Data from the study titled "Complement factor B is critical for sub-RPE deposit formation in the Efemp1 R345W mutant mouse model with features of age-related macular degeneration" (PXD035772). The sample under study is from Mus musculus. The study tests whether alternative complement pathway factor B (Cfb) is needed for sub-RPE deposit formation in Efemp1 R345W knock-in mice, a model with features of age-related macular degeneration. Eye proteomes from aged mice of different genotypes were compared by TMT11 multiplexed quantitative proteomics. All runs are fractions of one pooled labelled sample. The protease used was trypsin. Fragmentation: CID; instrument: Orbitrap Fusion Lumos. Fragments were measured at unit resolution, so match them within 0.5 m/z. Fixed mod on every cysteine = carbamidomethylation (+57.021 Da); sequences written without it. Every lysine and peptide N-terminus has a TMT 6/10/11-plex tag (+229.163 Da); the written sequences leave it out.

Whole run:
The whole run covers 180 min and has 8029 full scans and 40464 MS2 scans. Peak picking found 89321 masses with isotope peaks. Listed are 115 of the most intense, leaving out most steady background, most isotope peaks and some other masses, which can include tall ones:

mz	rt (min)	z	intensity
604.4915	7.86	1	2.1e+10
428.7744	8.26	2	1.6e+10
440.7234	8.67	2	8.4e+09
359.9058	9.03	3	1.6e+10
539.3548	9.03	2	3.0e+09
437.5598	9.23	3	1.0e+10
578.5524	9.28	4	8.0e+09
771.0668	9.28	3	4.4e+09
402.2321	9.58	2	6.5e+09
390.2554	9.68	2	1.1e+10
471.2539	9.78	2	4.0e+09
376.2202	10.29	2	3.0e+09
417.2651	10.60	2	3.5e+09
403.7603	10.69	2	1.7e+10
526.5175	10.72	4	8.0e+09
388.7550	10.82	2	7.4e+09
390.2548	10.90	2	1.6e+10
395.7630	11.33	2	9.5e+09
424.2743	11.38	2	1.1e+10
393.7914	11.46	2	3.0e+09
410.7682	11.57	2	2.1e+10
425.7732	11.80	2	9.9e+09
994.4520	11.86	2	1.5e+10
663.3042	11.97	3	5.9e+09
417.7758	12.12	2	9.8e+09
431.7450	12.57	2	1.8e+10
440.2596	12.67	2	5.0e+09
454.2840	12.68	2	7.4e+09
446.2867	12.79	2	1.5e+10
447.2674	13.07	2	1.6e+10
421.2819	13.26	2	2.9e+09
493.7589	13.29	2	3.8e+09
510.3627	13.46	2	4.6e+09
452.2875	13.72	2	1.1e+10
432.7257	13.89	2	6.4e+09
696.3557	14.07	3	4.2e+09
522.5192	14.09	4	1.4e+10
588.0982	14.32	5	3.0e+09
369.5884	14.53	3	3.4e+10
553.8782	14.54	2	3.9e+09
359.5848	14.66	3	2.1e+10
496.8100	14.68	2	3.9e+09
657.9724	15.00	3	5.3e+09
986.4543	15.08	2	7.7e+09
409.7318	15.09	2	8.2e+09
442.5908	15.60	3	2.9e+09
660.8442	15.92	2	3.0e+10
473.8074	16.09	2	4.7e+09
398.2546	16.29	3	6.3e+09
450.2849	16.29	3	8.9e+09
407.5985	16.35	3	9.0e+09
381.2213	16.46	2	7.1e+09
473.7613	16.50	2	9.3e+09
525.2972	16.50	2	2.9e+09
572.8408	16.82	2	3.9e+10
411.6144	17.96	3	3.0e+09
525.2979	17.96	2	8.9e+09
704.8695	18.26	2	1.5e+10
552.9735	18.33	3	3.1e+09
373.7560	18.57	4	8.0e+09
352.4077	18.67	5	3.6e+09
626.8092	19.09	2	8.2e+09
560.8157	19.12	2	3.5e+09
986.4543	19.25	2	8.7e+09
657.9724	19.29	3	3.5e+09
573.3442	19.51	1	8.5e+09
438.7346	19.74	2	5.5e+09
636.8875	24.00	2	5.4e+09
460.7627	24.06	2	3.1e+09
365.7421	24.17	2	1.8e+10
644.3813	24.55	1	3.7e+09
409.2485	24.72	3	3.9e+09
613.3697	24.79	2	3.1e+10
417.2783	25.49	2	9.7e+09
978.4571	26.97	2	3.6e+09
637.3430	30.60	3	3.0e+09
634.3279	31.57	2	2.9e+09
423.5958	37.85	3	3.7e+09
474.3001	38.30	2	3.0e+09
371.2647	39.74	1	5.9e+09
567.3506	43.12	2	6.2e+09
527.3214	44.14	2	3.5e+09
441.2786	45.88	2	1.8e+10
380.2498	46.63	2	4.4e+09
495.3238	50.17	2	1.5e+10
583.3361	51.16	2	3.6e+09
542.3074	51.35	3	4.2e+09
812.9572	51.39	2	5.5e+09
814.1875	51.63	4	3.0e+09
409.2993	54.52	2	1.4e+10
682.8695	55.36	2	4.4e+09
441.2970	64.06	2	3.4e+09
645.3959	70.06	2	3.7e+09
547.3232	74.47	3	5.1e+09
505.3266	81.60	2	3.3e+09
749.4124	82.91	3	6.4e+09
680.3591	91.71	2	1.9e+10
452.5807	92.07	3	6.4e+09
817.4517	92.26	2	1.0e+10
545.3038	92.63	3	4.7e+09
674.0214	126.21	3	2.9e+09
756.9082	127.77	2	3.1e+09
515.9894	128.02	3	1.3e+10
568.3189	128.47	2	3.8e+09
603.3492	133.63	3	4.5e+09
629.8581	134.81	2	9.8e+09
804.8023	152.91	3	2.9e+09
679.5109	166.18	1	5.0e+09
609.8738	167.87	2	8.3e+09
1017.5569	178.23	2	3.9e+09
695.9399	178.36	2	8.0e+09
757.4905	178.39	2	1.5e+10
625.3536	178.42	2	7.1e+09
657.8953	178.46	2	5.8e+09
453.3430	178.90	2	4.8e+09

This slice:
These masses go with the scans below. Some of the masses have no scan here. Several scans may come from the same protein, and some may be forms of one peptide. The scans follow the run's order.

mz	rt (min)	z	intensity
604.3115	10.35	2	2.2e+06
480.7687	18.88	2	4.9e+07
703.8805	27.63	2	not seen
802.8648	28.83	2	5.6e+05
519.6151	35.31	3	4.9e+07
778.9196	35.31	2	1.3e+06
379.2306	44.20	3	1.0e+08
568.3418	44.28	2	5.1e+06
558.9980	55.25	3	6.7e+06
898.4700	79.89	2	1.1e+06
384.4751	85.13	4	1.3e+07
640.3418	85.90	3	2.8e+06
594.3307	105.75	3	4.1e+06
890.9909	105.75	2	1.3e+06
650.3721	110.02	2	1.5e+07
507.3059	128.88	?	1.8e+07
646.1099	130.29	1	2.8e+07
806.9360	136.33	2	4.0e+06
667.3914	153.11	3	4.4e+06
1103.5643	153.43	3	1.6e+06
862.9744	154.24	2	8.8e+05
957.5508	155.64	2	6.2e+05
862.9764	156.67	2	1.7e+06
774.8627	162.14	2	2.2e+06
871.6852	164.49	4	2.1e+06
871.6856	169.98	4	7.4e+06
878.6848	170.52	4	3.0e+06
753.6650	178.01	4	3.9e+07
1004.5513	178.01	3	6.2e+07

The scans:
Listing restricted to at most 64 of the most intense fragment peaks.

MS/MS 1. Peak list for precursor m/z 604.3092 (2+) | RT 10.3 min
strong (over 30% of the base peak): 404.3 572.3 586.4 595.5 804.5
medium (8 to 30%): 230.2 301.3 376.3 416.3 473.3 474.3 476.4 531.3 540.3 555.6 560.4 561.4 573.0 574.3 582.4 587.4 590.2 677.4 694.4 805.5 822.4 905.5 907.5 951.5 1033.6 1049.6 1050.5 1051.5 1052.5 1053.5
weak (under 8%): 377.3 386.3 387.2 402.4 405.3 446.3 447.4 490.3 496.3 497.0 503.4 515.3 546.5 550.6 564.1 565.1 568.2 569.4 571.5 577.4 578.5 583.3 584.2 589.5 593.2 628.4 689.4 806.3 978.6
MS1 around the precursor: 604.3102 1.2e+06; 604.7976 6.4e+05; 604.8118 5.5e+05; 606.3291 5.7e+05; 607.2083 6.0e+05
Candidates, best first:
1. ATEASDTQR | almost certain, 99%
Peak identities: y3 +TQR (404.3) | y6 +ASD (677.4) | y8 +TE (907.5) | b1 +A (301.3) | b2 +T (402.4) | b3 +E (531.3) | b5 +AS (689.4) | b6 +D (804.5) | b7 +T (905.5) | b8 +Q (1033.6) | y3-H2O (386.3) | y3-NH3 (387.2) | a3 (503.4) | p-H2O(2+) (595.5) | y3 13C (405.3) | b6 13C (805.5)

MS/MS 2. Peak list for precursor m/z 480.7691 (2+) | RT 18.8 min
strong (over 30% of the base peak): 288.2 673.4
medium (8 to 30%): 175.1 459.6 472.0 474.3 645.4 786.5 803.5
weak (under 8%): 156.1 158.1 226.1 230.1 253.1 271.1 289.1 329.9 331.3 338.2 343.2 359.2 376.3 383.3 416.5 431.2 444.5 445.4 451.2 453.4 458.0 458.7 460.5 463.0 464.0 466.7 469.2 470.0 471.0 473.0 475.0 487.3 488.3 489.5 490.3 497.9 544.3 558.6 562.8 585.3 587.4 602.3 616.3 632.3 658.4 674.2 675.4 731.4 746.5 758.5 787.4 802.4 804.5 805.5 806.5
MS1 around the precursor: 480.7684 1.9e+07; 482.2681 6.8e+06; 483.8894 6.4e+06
Candidates, best first:
1. EGEGALR | about even, 55%
2. DEIAGAR | less likely, 10%
3. none of these | less likely, 35%
More than one peptide fits the precursor and some of the fragments.
Peak identities (top candidate): y1 +R (175.1) | y2 +L (288.2) | b5 (673.4) | b6 +L (786.5) | y1-NH3 (158.1) | a5 (645.4) | p-H2O(2+) (472.0) | b5 13C (674.2) | b6 13C (787.4)

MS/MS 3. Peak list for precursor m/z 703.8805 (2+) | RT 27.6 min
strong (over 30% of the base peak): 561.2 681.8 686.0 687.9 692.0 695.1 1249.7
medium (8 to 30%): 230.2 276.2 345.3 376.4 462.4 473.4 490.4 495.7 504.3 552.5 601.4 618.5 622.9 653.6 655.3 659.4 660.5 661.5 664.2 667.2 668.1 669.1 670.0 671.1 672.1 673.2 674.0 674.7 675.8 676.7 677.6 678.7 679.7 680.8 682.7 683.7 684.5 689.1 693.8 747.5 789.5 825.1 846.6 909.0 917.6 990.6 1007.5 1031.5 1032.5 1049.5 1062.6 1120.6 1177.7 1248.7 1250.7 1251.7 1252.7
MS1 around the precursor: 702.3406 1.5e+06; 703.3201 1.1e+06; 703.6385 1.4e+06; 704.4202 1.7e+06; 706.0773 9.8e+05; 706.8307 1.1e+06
Candidates, best first:
1. DSEVEQNK | almost certain, 99%
Peak identities: y1 +K (376.4) | y2 +N (490.4) | y3 +Q (618.5) | y4 +E (747.5) | y5 +V (846.6) | y7 +SE (1062.6) | b1 +D (345.3) | b3 +SE (561.2) | b4 +V (660.5) | b5 +E (789.5) | b6 +Q (917.6) | b7 +N (1031.5) | y2-NH3 (473.4) | y3-NH3 (601.4) | p-H2O(2+) (695.1) | b4 13C (661.5) | b7 13C (1032.5)

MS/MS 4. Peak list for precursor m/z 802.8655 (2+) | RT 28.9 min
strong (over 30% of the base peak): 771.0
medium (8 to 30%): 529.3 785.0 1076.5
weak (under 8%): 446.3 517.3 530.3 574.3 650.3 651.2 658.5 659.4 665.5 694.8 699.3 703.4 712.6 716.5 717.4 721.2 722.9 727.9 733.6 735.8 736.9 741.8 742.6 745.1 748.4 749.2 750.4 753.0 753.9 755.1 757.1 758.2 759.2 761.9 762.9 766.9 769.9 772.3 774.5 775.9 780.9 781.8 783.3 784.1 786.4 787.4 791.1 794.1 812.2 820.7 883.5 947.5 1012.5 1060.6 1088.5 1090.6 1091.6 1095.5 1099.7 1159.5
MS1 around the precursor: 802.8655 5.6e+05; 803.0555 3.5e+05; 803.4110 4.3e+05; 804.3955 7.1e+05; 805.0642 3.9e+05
Candidates, best first:
1. SEAGPM(ox)EEPRPC | more likely than not, 70%
2. SEAGP(ox)MEEPRPC | less likely, 10%
3. none of these | less likely, 20%
These differ only in where the modification sits.
Peak identities (top candidate): y4 (529.3) | y5 +E (658.5) | b8 (1076.5) | p-H2O(2+) (794.1) | y4 13C (530.3)

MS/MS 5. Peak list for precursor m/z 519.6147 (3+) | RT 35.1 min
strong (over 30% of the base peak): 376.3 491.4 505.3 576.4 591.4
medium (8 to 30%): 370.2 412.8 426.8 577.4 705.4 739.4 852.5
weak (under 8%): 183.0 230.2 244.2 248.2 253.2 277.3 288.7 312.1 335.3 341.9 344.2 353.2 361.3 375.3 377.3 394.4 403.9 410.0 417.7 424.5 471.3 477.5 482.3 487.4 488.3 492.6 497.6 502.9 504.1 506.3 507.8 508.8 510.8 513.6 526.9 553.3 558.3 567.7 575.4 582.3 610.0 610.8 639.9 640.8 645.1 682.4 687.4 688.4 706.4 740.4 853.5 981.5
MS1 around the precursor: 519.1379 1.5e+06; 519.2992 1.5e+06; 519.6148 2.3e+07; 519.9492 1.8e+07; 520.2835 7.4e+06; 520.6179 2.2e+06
Candidates, best first:
1. HGEEGIEAEK | almost certain, 99%
Peak identities: y1 +K (376.3) | y2 +E (505.3) | y3 +A (576.4) | y4 +E (705.4) | y4(2+) (353.2) | b3 +HGE (553.3) | b4 +E (682.4) | b4(2+) (341.9) | b5 +G (739.4) | b5(2+) (370.2) | b6 +I (852.5) | b6(2+) (426.8) | b7 +E (981.5) | b7(2+) (491.4) | b8(2+) +A (526.9) | b9(2+) +E (591.4) | y2-H2O (487.4) | y4-H2O (687.4) | b7-H2O(2+) (482.3) | y1 13C (377.3) | y2-H2O 13C (488.3) | y2 13C (506.3) | y3 13C (577.4) | y4-H2O 13C (688.4) | y4 13C (706.4) | b5 13C (740.4) | b6 13C (853.5)

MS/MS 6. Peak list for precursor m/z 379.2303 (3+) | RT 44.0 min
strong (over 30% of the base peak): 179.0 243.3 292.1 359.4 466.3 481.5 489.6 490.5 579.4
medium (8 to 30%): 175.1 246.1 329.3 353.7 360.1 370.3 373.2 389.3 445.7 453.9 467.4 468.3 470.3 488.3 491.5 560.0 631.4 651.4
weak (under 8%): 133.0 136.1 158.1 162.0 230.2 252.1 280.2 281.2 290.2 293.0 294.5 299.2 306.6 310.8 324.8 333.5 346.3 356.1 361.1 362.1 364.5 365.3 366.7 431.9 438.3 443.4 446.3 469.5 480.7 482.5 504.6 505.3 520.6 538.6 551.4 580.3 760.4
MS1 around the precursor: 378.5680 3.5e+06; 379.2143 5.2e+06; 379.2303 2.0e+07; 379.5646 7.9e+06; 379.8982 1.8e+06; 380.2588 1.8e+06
Candidates, best first:
1. VRYELAR | almost certain, 99%
Peak identities: y1 +R (175.1) | y2 +A (246.1) | y3 +L (359.4) | y4 +E (488.3) | y5 +Y (651.4) | b1 +V (329.3) | b2(2+) +R (243.3) | b4(2+) +YE (389.3) | b5(2+) +L (445.7) | b6(2+) +A (481.5) | y1-NH3 (158.1) | y4-H2O (470.3) | b3-NH3 (631.4) | p-H2O(3+) (373.2) | imm Y (136.1)

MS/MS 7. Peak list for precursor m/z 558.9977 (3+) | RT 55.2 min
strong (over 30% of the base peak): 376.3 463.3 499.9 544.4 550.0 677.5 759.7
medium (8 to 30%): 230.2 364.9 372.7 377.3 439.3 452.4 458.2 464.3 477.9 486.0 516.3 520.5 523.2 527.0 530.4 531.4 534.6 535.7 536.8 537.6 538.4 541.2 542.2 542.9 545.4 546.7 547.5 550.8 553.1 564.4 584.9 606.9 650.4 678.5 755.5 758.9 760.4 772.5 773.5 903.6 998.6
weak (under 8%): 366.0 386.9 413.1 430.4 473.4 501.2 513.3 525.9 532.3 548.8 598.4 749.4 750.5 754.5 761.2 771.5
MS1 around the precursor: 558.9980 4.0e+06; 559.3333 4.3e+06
Candidates, best first:
1. RSTPTPELTSK | almost certain, 99%
Peak identities: y1 +K (376.3) | y2 +S (463.3) | y3 +T (564.4) | y4 +L (677.5) | y6 +PE (903.6) | y6(2+) (452.4) | b2 +RS (473.4) | b5 +TPT (772.5) | b5(2+) (386.9) | b7 +PE (998.6) | b7(2+) (499.9) | b9(2+) +LT (606.9) | b10(2+) +S (650.4) | b5-H2O (754.5) | b8-H2O(2+) (547.5) | p-H2O(3+) (553.1) | y1 13C (377.3) | y2 13C (464.3) | y4 13C (678.5) | b5 13C (773.5)

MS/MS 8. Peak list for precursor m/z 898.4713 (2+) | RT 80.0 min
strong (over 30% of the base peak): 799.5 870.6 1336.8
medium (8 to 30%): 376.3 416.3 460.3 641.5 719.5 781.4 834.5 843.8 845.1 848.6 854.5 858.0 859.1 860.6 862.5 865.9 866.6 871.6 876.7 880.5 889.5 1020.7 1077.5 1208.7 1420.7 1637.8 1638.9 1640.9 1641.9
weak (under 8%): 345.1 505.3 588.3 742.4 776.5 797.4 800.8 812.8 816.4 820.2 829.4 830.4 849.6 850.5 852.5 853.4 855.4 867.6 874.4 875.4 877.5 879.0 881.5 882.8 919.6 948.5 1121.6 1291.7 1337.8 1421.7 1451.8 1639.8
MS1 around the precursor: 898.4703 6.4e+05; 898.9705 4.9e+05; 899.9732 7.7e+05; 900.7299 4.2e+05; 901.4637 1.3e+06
Candidates, best first:
1. DN(deam)GASTTAETLEK | almost certain, 99%
Peak identities: y1 +K (376.3) | y2 +E (505.3) | y4 +TL (719.5) | y5 +E (848.6) | y6 +A (919.6) | y7 +T (1020.7) | y8 +T (1121.6) | y9 +S (1208.7) | y11 +GA (1336.8) | y12 +N(deam) (1451.8) | b1 +D (345.1) | b2 +N(deam) (460.3) | b4 +GA (588.3) | b6 +ST (776.5) | b7 +T (877.5) | b8 +A (948.5) | b9 +E (1077.5) | b11 +TL (1291.7) | b12 +E (1420.7) | p-H2O(2+) (889.5) | y11 13C (1337.8) | b12 13C (1421.7)

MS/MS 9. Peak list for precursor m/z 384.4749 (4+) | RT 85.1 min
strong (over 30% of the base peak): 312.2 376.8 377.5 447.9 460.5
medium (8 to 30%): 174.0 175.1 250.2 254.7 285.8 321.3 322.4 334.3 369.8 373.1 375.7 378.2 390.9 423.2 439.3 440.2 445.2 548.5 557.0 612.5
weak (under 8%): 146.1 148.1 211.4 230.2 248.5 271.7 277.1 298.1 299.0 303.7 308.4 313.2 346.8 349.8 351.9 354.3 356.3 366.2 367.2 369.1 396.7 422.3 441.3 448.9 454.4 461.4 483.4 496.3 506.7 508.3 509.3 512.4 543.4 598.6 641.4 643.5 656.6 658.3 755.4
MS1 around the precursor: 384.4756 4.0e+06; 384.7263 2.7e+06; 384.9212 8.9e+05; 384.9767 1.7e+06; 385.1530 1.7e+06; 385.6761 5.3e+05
Candidates, best first:
1. LRAPLPW(diox)QHR | highly likely, 90%
Peak identities: y1 +R (175.1) | y2 +H (312.2) | y3 +Q (440.2) | y4 +W(diox) (658.3) | y5 +P (755.4) | y5(2+) (378.2) | y7(2+) +PL (483.4) | b2(2+) +LR (250.2) | b3(2+) +A (285.8) | b4(2+) +P (334.3) | b5(2+) +L (390.9) | b6(2+) +P (439.3) | b7(2+) +W(diox) (548.5) | b8(2+) +Q (612.5) | y3-NH3 (423.2) | y3 13C (441.3)

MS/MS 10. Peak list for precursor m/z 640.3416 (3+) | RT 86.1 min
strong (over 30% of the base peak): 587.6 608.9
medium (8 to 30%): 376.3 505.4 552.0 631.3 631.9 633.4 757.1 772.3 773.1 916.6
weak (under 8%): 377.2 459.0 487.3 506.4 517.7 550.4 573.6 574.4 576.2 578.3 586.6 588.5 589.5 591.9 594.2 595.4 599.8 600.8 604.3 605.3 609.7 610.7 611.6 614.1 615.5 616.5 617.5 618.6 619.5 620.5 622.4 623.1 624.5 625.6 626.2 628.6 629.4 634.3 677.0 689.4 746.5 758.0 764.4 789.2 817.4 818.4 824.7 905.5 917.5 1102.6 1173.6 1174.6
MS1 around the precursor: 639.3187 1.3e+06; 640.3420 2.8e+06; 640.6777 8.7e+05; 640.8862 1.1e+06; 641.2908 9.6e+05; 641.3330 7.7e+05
Candidates, best first:
1. QNESEVGEAIQEK | almost certain, 99%
Peak identities: y1 +K (376.3) | y2 +E (505.4) | y3 +Q (633.4) | y4 +I (746.5) | b5 (817.4) | b6 +V (916.6) | b9 +GEA (1173.6) | b9(2+) (587.6) | y8(2+) or b8(2+) (552.0) | b12(2+) or y12-H2O(2+) (772.3) | y1 13C (377.2) | y2 13C (506.4) | y3 13C (634.3) | b5 13C (818.4) | b6 13C (917.5) | b9 13C (1174.6)

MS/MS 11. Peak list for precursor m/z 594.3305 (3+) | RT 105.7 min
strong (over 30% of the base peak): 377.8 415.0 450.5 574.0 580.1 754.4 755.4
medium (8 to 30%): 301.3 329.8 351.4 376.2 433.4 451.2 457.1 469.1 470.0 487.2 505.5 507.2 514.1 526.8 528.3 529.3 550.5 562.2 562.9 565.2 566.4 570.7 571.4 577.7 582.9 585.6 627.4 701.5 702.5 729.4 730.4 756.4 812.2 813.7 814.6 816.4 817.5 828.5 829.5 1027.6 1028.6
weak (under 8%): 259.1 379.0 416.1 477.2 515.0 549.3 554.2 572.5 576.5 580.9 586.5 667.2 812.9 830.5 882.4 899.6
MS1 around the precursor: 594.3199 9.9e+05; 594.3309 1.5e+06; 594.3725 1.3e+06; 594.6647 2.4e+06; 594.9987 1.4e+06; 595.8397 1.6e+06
Candidates, best first:
1. AVSLEVAQPGPSSGPR | highly likely, 90%
Peak identities: y8 (754.4) | y8(2+) (377.8) | y9 +Q (882.4) | y10(2+) +A (477.2) | y11(2+) +V (526.8) | b1 +A (301.3) | b3 +VS (487.2) | b5 +LE (729.4) | b6 +V (828.5) | b6(2+) (415.0) | b7 +A (899.6) | b7(2+) (450.5) | b8 +Q (1027.6) | b9(2+) +P (562.9) | b8-H2O(2+) (505.5) | a5 (701.5)

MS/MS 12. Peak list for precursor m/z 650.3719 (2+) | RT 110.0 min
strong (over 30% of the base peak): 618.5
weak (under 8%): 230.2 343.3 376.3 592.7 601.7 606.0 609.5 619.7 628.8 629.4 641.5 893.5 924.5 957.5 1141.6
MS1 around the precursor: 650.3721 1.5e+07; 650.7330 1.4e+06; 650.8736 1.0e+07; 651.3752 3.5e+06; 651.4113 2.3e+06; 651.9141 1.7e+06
Candidates, best first:
1. LASYMEK | less likely, 30%
2. LTM(ox)FGEK | less likely, 15%
3. none of these | about even, 55%
More than one peptide fits the precursor and some of the fragments.
Peak identities (top candidate): y1 +K (376.3) | b6 (924.5) | y3-H2O (618.5) | p-H2O(2+) (641.5) | y3-H2O 13C (619.7)

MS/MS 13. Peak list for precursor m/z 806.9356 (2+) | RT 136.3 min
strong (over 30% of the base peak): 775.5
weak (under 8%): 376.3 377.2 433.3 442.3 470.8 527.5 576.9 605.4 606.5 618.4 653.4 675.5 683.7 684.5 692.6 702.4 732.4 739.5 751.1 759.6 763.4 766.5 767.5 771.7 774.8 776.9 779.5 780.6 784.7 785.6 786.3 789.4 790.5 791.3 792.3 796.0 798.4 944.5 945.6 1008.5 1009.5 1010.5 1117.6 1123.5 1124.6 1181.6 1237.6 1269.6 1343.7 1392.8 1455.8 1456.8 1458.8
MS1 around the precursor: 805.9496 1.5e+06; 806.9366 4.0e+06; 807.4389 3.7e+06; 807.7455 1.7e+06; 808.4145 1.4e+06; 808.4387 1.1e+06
Candidates, best first:
1. FIDGEM(ox)LEGK | highly likely, 85%
2. none of these | less likely, 15%
Peak identities: y1 +K (376.3) | y2 +G (433.3) | y4 +LE (675.5) | y7 +GEM(ox) (1008.5) | b3 +FID (605.4) | b9 (1237.6)

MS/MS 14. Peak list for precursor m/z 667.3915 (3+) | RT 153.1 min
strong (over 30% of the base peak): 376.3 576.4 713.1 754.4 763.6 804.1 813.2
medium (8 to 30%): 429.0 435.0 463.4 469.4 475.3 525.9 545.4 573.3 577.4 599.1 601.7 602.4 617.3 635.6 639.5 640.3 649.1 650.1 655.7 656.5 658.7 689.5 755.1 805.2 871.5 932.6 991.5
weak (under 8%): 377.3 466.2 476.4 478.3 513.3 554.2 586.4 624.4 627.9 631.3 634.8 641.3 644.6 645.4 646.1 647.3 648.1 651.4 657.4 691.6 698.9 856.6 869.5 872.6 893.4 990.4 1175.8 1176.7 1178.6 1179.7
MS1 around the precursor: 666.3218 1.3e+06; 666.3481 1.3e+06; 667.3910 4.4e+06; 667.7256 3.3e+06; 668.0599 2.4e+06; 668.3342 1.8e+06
Candidates, best first:
1. AHM(ox)AVLSIQDLTVK | almost certain, 99%
Peak identities: y1 +K (376.3) | y2 +V (475.3) | y3 +T (576.4) | y4 +L (689.5) | y6 +QD (932.6) | b6(2+) (435.0) | b7(2+) +S (478.3) | b9(2+) +IQ (599.1) | b10(2+) +D (656.5) | b11(2+) +L (713.1) | b12(2+) +T (763.6) | b13(2+) +V (813.2) | b7-H2O(2+) (469.4) | b8-H2O(2+) (525.9) | b9-NH3 (1179.7) | b12-H2O(2+) (754.4) | b13-H2O(2+) (804.1) | y1 13C (377.3) | y2 13C (476.4) | y3 13C (577.4)

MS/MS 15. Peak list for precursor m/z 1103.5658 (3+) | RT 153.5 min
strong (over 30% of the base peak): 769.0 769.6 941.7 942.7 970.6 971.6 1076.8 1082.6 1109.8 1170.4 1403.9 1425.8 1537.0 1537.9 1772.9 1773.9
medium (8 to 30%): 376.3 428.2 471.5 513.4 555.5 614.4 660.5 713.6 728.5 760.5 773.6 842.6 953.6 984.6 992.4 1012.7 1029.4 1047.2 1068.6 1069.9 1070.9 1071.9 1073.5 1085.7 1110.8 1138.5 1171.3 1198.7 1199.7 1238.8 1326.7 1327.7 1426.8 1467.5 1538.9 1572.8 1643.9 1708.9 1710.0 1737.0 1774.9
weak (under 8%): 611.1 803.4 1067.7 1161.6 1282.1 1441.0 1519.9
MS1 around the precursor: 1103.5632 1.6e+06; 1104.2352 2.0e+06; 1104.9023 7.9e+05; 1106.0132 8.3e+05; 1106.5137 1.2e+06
Candidates, best first:
1. EAALNNQPMQVM(ox)AEPSNEPAPALFHK | almost certain, 99%
Peak identities: y1 +K (376.3) | y2 +H (513.4) | y3 +F (660.5) | y4 +L (773.6) | y6 +PA (941.7) | y6(2+) (471.5) | y7 +A (1012.7) | y8 +P (1109.8) | y8(2+) (555.5) | y9 +E (1238.8) | y12 +PSN (1537.0) | y12(2+) (769.0) | y14 +AE (1737.0) | y16(2+) +VM(ox) (992.4) | y19(2+) +PMQ (1170.4) | y25(3+) (984.6) | b4 (614.4) | b5 +N (728.5) | b6 +N (842.6) | b7 +Q (970.6) | b8 +P (1067.7) | b9 +M (1198.7) | b10 +Q (1326.7) | b11 +V (1425.8) | b11(2+) (713.6) | b12 +M(ox) (1572.8) | b13 +A (1643.9) | b14 +E (1772.9) | b25(2+) (1467.5) | y9-H2O(2+) (611.1) | y12-NH3 (1519.9) | y17-H2O(2+) (1047.2) | y21-H2O(2+) (1282.1) | b7-NH3 (953.6) | b7 13C (971.6) | y8 13C (1110.8) | b9 13C (1199.7) | b10 13C (1327.7) | b11 13C (1426.8) | y12 13C (1537.9) | b14 13C (1773.9)

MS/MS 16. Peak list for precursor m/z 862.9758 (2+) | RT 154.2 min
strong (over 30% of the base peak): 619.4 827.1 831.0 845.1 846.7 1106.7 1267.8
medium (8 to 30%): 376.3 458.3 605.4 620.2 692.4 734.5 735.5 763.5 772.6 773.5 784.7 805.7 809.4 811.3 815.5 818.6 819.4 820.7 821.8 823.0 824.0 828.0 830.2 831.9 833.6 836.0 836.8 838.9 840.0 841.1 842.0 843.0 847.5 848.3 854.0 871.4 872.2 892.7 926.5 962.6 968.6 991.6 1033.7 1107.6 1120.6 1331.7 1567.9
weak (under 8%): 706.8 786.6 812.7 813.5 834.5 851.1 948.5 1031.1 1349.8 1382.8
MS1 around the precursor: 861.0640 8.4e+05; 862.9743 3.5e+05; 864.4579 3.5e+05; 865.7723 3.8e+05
Candidates, best first:
1. LDFSAVEN(deam)GSVK | highly likely, 90%
2. LDFSAEVN(deam)GSVK | less likely, 5%
Two adjacent residues could be the other way round.
Peak identities (top candidate): y1 +K (376.3) | y4 +GSV (619.4) | y5 +N(deam) (734.5) | y7 +VE (962.6) | y8 +A (1033.7) | y9 +S (1120.6) | y10 +F (1267.8) | y11 +D (1382.8) | b2 +LD (458.3) | b3 +F (605.4) | b4 +S (692.4) | b5 +A (763.5) | b7 +VE (991.6) | b8 +N(deam) (1106.7) | b11 +GSV (1349.8) | b11-H2O (1331.7) | p-H2O(2+) (854.0) | y4 13C (620.2) | b8 13C (1107.6)

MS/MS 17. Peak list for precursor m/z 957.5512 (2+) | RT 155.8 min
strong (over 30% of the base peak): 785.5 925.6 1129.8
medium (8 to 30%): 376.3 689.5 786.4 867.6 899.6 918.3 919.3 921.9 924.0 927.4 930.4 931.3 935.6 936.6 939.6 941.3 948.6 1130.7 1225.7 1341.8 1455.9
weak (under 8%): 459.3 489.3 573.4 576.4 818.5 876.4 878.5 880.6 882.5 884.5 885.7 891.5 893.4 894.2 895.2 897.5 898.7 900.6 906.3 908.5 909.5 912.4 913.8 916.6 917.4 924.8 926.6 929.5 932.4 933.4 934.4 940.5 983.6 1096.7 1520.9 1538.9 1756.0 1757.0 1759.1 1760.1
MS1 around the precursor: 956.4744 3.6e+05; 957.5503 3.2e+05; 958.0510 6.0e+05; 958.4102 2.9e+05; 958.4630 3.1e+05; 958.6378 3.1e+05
Candidates, best first:
1. GTAGGPDPTIELSLK | almost certain, 99%
Peak identities: y1 +K (376.3) | y2 +L (489.3) | y3 +S (576.4) | y4 +L (689.5) | y5 +E (818.5) | y8 +PTI (1129.8) | y10 +PD (1341.8) | y12 +GG (1455.9) | b3 +GTA (459.3) | b5 +GG (573.4) | b7 +PD (785.5) | b8 +P (882.5) | b9 +T (983.6) | b10 +I (1096.7) | b11 +E (1225.7) | b14 +LSL (1538.9) | y6-H2O (913.8) | b14-H2O (1520.9) | p-H2O(2+) (948.6) | b7 13C (786.4) | y8 13C (1130.7)

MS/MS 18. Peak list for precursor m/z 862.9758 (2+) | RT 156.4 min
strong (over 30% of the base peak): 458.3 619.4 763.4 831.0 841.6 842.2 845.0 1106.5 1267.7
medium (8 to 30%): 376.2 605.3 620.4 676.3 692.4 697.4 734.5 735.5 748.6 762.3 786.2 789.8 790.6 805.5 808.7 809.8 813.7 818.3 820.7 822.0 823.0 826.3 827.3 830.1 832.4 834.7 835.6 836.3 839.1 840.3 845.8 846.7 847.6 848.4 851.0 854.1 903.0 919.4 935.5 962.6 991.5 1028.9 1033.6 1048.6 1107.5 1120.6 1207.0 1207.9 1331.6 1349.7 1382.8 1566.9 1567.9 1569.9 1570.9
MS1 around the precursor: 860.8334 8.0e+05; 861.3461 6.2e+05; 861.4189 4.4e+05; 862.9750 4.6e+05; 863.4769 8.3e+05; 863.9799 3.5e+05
The same precursor as scan 16, but 2 min later. The peaks in common include scan 16's y1, y4, y5, y7, y8, y9, y10 and y11.
Candidates, best first:
1. LDFSAVEN(deam)GSVK | almost certain, 99%
Peak identities: y1 +K (376.2) | y4 +GSV (619.4) | y5 +N(deam) (734.5) | y7 +VE (962.6) | y8 +A (1033.6) | y9 +S (1120.6) | y10 +F (1267.7) | y11 +D (1382.8) | b2 +LD (458.3) | b3 +F (605.3) | b4 +S (692.4) | b5 +A (763.4) | b7 +VE (991.5) | b8 +N(deam) (1106.5) | b11 +GSV (1349.7) | b11-H2O (1331.6) | p-H2O(2+) (854.1) | y4 13C (620.4) | b8 13C (1107.5)

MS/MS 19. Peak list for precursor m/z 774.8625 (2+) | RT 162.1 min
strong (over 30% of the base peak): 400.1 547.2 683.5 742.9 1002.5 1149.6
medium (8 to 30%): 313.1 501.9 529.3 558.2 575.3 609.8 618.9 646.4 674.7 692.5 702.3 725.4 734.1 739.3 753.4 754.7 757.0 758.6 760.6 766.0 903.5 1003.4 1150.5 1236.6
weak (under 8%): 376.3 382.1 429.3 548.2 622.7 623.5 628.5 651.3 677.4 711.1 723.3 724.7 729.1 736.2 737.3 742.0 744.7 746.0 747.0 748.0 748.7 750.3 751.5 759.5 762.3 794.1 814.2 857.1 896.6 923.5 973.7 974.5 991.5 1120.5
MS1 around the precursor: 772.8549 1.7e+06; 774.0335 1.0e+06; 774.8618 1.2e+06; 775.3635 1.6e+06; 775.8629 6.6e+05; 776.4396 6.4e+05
Candidates, best first:
1. AGAEGSSNVFSM(ox)F | almost certain, 99%
Peak identities: y2 +M(ox)F (313.1) | y3 +S (400.1) | y4 +F (547.2) | y5 +V (646.4) | y9 (991.5) | y10 +E (1120.5) | b3 +AGA (429.3) | b4 +E (558.2) | b6 +GS (702.3) | b8 +SN (903.5) | b9 +V (1002.5) | b10 +F (1149.6) | b11 +S (1236.6) | y3-H2O (382.1) | y4-H2O (529.3) | p-H2O(2+) (766.0) | y4 13C (548.2) | b9 13C (1003.4) | b10 13C (1150.5)

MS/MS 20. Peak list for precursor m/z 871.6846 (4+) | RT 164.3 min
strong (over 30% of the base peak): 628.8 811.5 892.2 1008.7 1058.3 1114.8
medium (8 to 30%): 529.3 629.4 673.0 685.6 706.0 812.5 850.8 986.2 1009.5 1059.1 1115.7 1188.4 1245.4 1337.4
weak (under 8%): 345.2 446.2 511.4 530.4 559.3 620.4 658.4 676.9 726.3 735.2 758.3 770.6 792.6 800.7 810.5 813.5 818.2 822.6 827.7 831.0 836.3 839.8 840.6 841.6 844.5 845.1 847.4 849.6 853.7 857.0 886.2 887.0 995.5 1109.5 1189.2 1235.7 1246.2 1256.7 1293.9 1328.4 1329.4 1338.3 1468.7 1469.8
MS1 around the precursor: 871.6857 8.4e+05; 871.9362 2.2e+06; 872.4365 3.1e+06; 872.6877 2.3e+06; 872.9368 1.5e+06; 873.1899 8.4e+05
Candidates, best first:
1. DPSPGQPSNFIVPFQEQAW(kyn)QRPDGQPATR | more likely than not, 80%
2. none of these | less likely, 20%
Peak identities: y6 (629.4) | y11(2+) (658.4) | y14(2+) +EQA (822.6) | y17(2+) +PFQ (1008.7) | y17(3+) (673.0) | y18(2+) +V (1058.3) | y18(3+) (706.0) | y19(2+) +I (1114.8) | y20(2+) +F (1188.4) | y21(2+) +N (1245.4) | y23(2+) +PS (1337.4) | y23(3+) (892.2) | b1 +D (345.2) | b3 +PS (529.3) | b6 +PGQ (811.5) | b8 +PS (995.5) | b9 +N (1109.5) | b10 +F (1256.7) | b10(2+) (628.8) | b11(2+) +I (685.6) | b12 +V (1468.7) | b14(2+) +PF (857.0) | y7-H2O (726.3) | b3-H2O (511.4) | b3 13C (530.4) | b6 13C (812.5) | b12 13C (1469.8)

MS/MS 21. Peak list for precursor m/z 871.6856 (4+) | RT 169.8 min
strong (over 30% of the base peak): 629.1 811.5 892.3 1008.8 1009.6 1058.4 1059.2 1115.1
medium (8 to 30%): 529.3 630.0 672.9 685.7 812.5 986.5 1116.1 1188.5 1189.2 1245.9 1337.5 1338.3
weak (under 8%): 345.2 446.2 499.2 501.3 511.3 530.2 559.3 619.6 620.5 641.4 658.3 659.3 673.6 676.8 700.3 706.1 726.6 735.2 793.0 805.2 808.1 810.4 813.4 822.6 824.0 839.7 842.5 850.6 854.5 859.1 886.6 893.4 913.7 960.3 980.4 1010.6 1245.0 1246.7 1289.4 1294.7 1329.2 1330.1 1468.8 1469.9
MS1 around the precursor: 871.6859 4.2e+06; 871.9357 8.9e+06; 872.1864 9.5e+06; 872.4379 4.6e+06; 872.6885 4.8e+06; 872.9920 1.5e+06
Candidates, best first:
1. DPSPGQPSNFIVPFQEQAW(kyn)QRPDGQPATR | more likely than not, 80%
2. none of these | less likely, 20%
Peak identities: y6 (629.1) | y11(2+) (658.3) | y14(2+) +EQA (822.6) | y15(2+) +Q (886.6) | y17(2+) +PF (1008.8) | y17(3+) (672.9) | y18(2+) +V (1058.4) | y20(2+) +FI (1188.5) | y23(2+) +PSN (1337.5) | b1 +D (345.2) | b3 +PS (529.3) | b6 +PGQ (811.5) | b11(2+) (685.7) | b12 +V (1468.8) | b3-H2O (511.3) | a3 (501.3) | b3 13C (530.2) | y6 13C (630.0) | b6 13C (812.5) | b12 13C (1469.9)

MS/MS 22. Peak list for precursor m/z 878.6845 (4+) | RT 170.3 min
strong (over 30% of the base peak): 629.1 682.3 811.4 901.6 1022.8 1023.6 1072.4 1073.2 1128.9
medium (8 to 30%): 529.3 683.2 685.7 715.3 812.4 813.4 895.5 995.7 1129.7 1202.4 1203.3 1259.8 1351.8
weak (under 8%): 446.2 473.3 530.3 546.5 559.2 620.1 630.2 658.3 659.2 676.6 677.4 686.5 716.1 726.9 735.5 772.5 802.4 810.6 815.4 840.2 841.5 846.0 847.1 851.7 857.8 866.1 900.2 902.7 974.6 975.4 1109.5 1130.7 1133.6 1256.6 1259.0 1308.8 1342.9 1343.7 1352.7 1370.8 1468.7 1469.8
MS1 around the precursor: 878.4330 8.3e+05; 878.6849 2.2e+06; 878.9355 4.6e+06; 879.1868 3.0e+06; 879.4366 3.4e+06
Candidates, best first:
1. DPSPGQPSNFIVPFQEQAW(diox)QRPDGQPATR | less likely, 35%
2. none of these | more likely than not, 65%
Peak identities: y6 (629.1) | y8 +PD (841.5) | y17(2+) (1022.8) | y17(3+) (682.3) | y18(2+) +V (1072.4) | y18(3+) (715.3) | y19(2+) +I (1128.9) | y20(2+) +F (1202.4) | b3 +DPS (529.3) | b6 +PGQ (811.4) | b9 +PSN (1109.5) | b10 +F (1256.6) | b11(2+) +I (685.7) | b12 +V (1468.7) | y23-H2O(3+) or y23-NH3(3+) (895.5) | b3 13C (530.3) | y6 13C (630.2) | b6 13C (812.4) | b12 13C (1469.8)

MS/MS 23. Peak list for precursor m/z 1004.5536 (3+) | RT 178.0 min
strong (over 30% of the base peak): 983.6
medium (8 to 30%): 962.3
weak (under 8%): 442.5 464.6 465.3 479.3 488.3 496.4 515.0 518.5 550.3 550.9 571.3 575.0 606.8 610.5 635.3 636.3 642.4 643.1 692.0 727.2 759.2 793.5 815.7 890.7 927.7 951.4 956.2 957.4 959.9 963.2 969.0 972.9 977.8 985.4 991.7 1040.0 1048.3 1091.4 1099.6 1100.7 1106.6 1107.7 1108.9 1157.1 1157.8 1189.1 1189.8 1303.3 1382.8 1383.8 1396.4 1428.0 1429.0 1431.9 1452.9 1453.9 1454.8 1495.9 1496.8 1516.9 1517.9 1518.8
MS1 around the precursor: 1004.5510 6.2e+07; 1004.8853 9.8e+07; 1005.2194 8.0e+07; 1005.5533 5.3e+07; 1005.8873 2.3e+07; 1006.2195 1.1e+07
Candidates, best first:
1. NSGM(ox)PPGAAAIAVLPVTLDTPM(ox)NRK | highly likely, 90%
Peak identities: y6(2+) (496.4) | y8(2+) +LD (610.5) | y11 +PVT (1516.9) | y11(2+) (759.2) | y21(2+) (1189.1) | b4 (635.3) | b10 (1099.6) | b12(2+) +IA (642.4) | b14 +VL (1495.9) | y16-H2O(2+) (983.6) | b4 13C (636.3) | b10 13C (1100.7) | b14 13C (1496.8) | y11 13C (1517.9)

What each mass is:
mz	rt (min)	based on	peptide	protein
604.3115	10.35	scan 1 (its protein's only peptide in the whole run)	ATEASDTQR	Ankrd11 (rests on one peptide)
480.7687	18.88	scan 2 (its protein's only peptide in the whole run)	EGEGALR (uncertain)	Oxsm, if the peptide is right (rests on one peptide)
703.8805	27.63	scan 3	DSEVEQNK	Dtna
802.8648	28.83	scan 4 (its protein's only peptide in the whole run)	SEAGPM(ox)EEPRPC (uncertain)	Insyn2a, if the peptide is right (rests on one peptide)
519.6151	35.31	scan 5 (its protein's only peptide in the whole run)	HGEEGIEAEK	Armt1 (rests on one peptide)
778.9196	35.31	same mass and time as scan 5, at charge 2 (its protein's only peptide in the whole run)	HGEEGIEAEK	Armt1 (rests on one peptide)
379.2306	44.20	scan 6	VRYELAR	Hspg2
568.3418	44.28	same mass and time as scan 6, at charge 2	VRYELAR	Hspg2
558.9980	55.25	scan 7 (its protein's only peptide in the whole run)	RSTPTPELTSK	Sgip1 (rests on one peptide)
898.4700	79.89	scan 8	DN(deam)GASTTAETLEK	Jmy
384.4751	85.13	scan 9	LRAPLPW(diox)QHR	Hspg2
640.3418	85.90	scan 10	QNESEVGEAIQEK	Akr1b10
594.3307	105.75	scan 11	AVSLEVAQPGPSSGPR	Hspg2
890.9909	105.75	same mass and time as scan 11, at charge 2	AVSLEVAQPGPSSGPR	Hspg2
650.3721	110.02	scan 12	LASYMEK (only a guess)	-
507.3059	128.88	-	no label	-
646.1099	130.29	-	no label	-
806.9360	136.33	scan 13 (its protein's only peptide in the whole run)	FIDGEM(ox)LEGK	Setd7 (rests on one peptide)
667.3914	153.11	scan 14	AHM(ox)AVLSIQDLTVK	Jmy
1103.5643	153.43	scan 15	EAALNNQPMQVM(ox)AEPSNEPAPALFHK	Smyd1
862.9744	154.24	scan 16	LDFSAVEN(deam)GSVK	Vrk1
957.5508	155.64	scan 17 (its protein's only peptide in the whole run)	GTAGGPDPTIELSLK	Pcdh15 (rests on one peptide)
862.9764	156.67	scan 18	LDFSAVEN(deam)GSVK	Vrk1
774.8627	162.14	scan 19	AGAEGSSNVFSM(ox)F	Myl11
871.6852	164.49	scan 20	DPSPGQPSNFIVPFQEQAW(kyn)QRPDGQPATR (uncertain)	Hspg2, if the peptide is right
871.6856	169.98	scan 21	DPSPGQPSNFIVPFQEQAW(kyn)QRPDGQPATR (uncertain)	Hspg2, if the peptide is right
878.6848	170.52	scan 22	DPSPGQPSNFIVPFQEQAW(diox)QRPDGQPATR (only a guess)	Hspg2, if the peptide is right
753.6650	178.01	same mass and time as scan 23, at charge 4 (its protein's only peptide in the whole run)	NSGM(ox)PPGAAAIAVLPVTLDTPM(ox)NRK	Qdpr (rests on one peptide)
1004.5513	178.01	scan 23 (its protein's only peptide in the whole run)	NSGM(ox)PPGAAAIAVLPVTLDTPM(ox)NRK	Qdpr (rests on one peptide)

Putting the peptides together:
- Scans 6, 9 and 11: 3 peptides of Basement membrane-specific heparan sulfate proteoglycan core protein (Hspg2, E9PZ16). These scans cover residues 618-624, 1508-1523 and 3244-3253 of its 4383 residues. Scans 20, 21 and 22 may belong here too.
- Scans 8 and 14: 2 peptides of Junction-mediating and -regulatory protein (Jmy, Q9QXM1). These scans cover residues 420-433 and 822-834 of its 983 residues.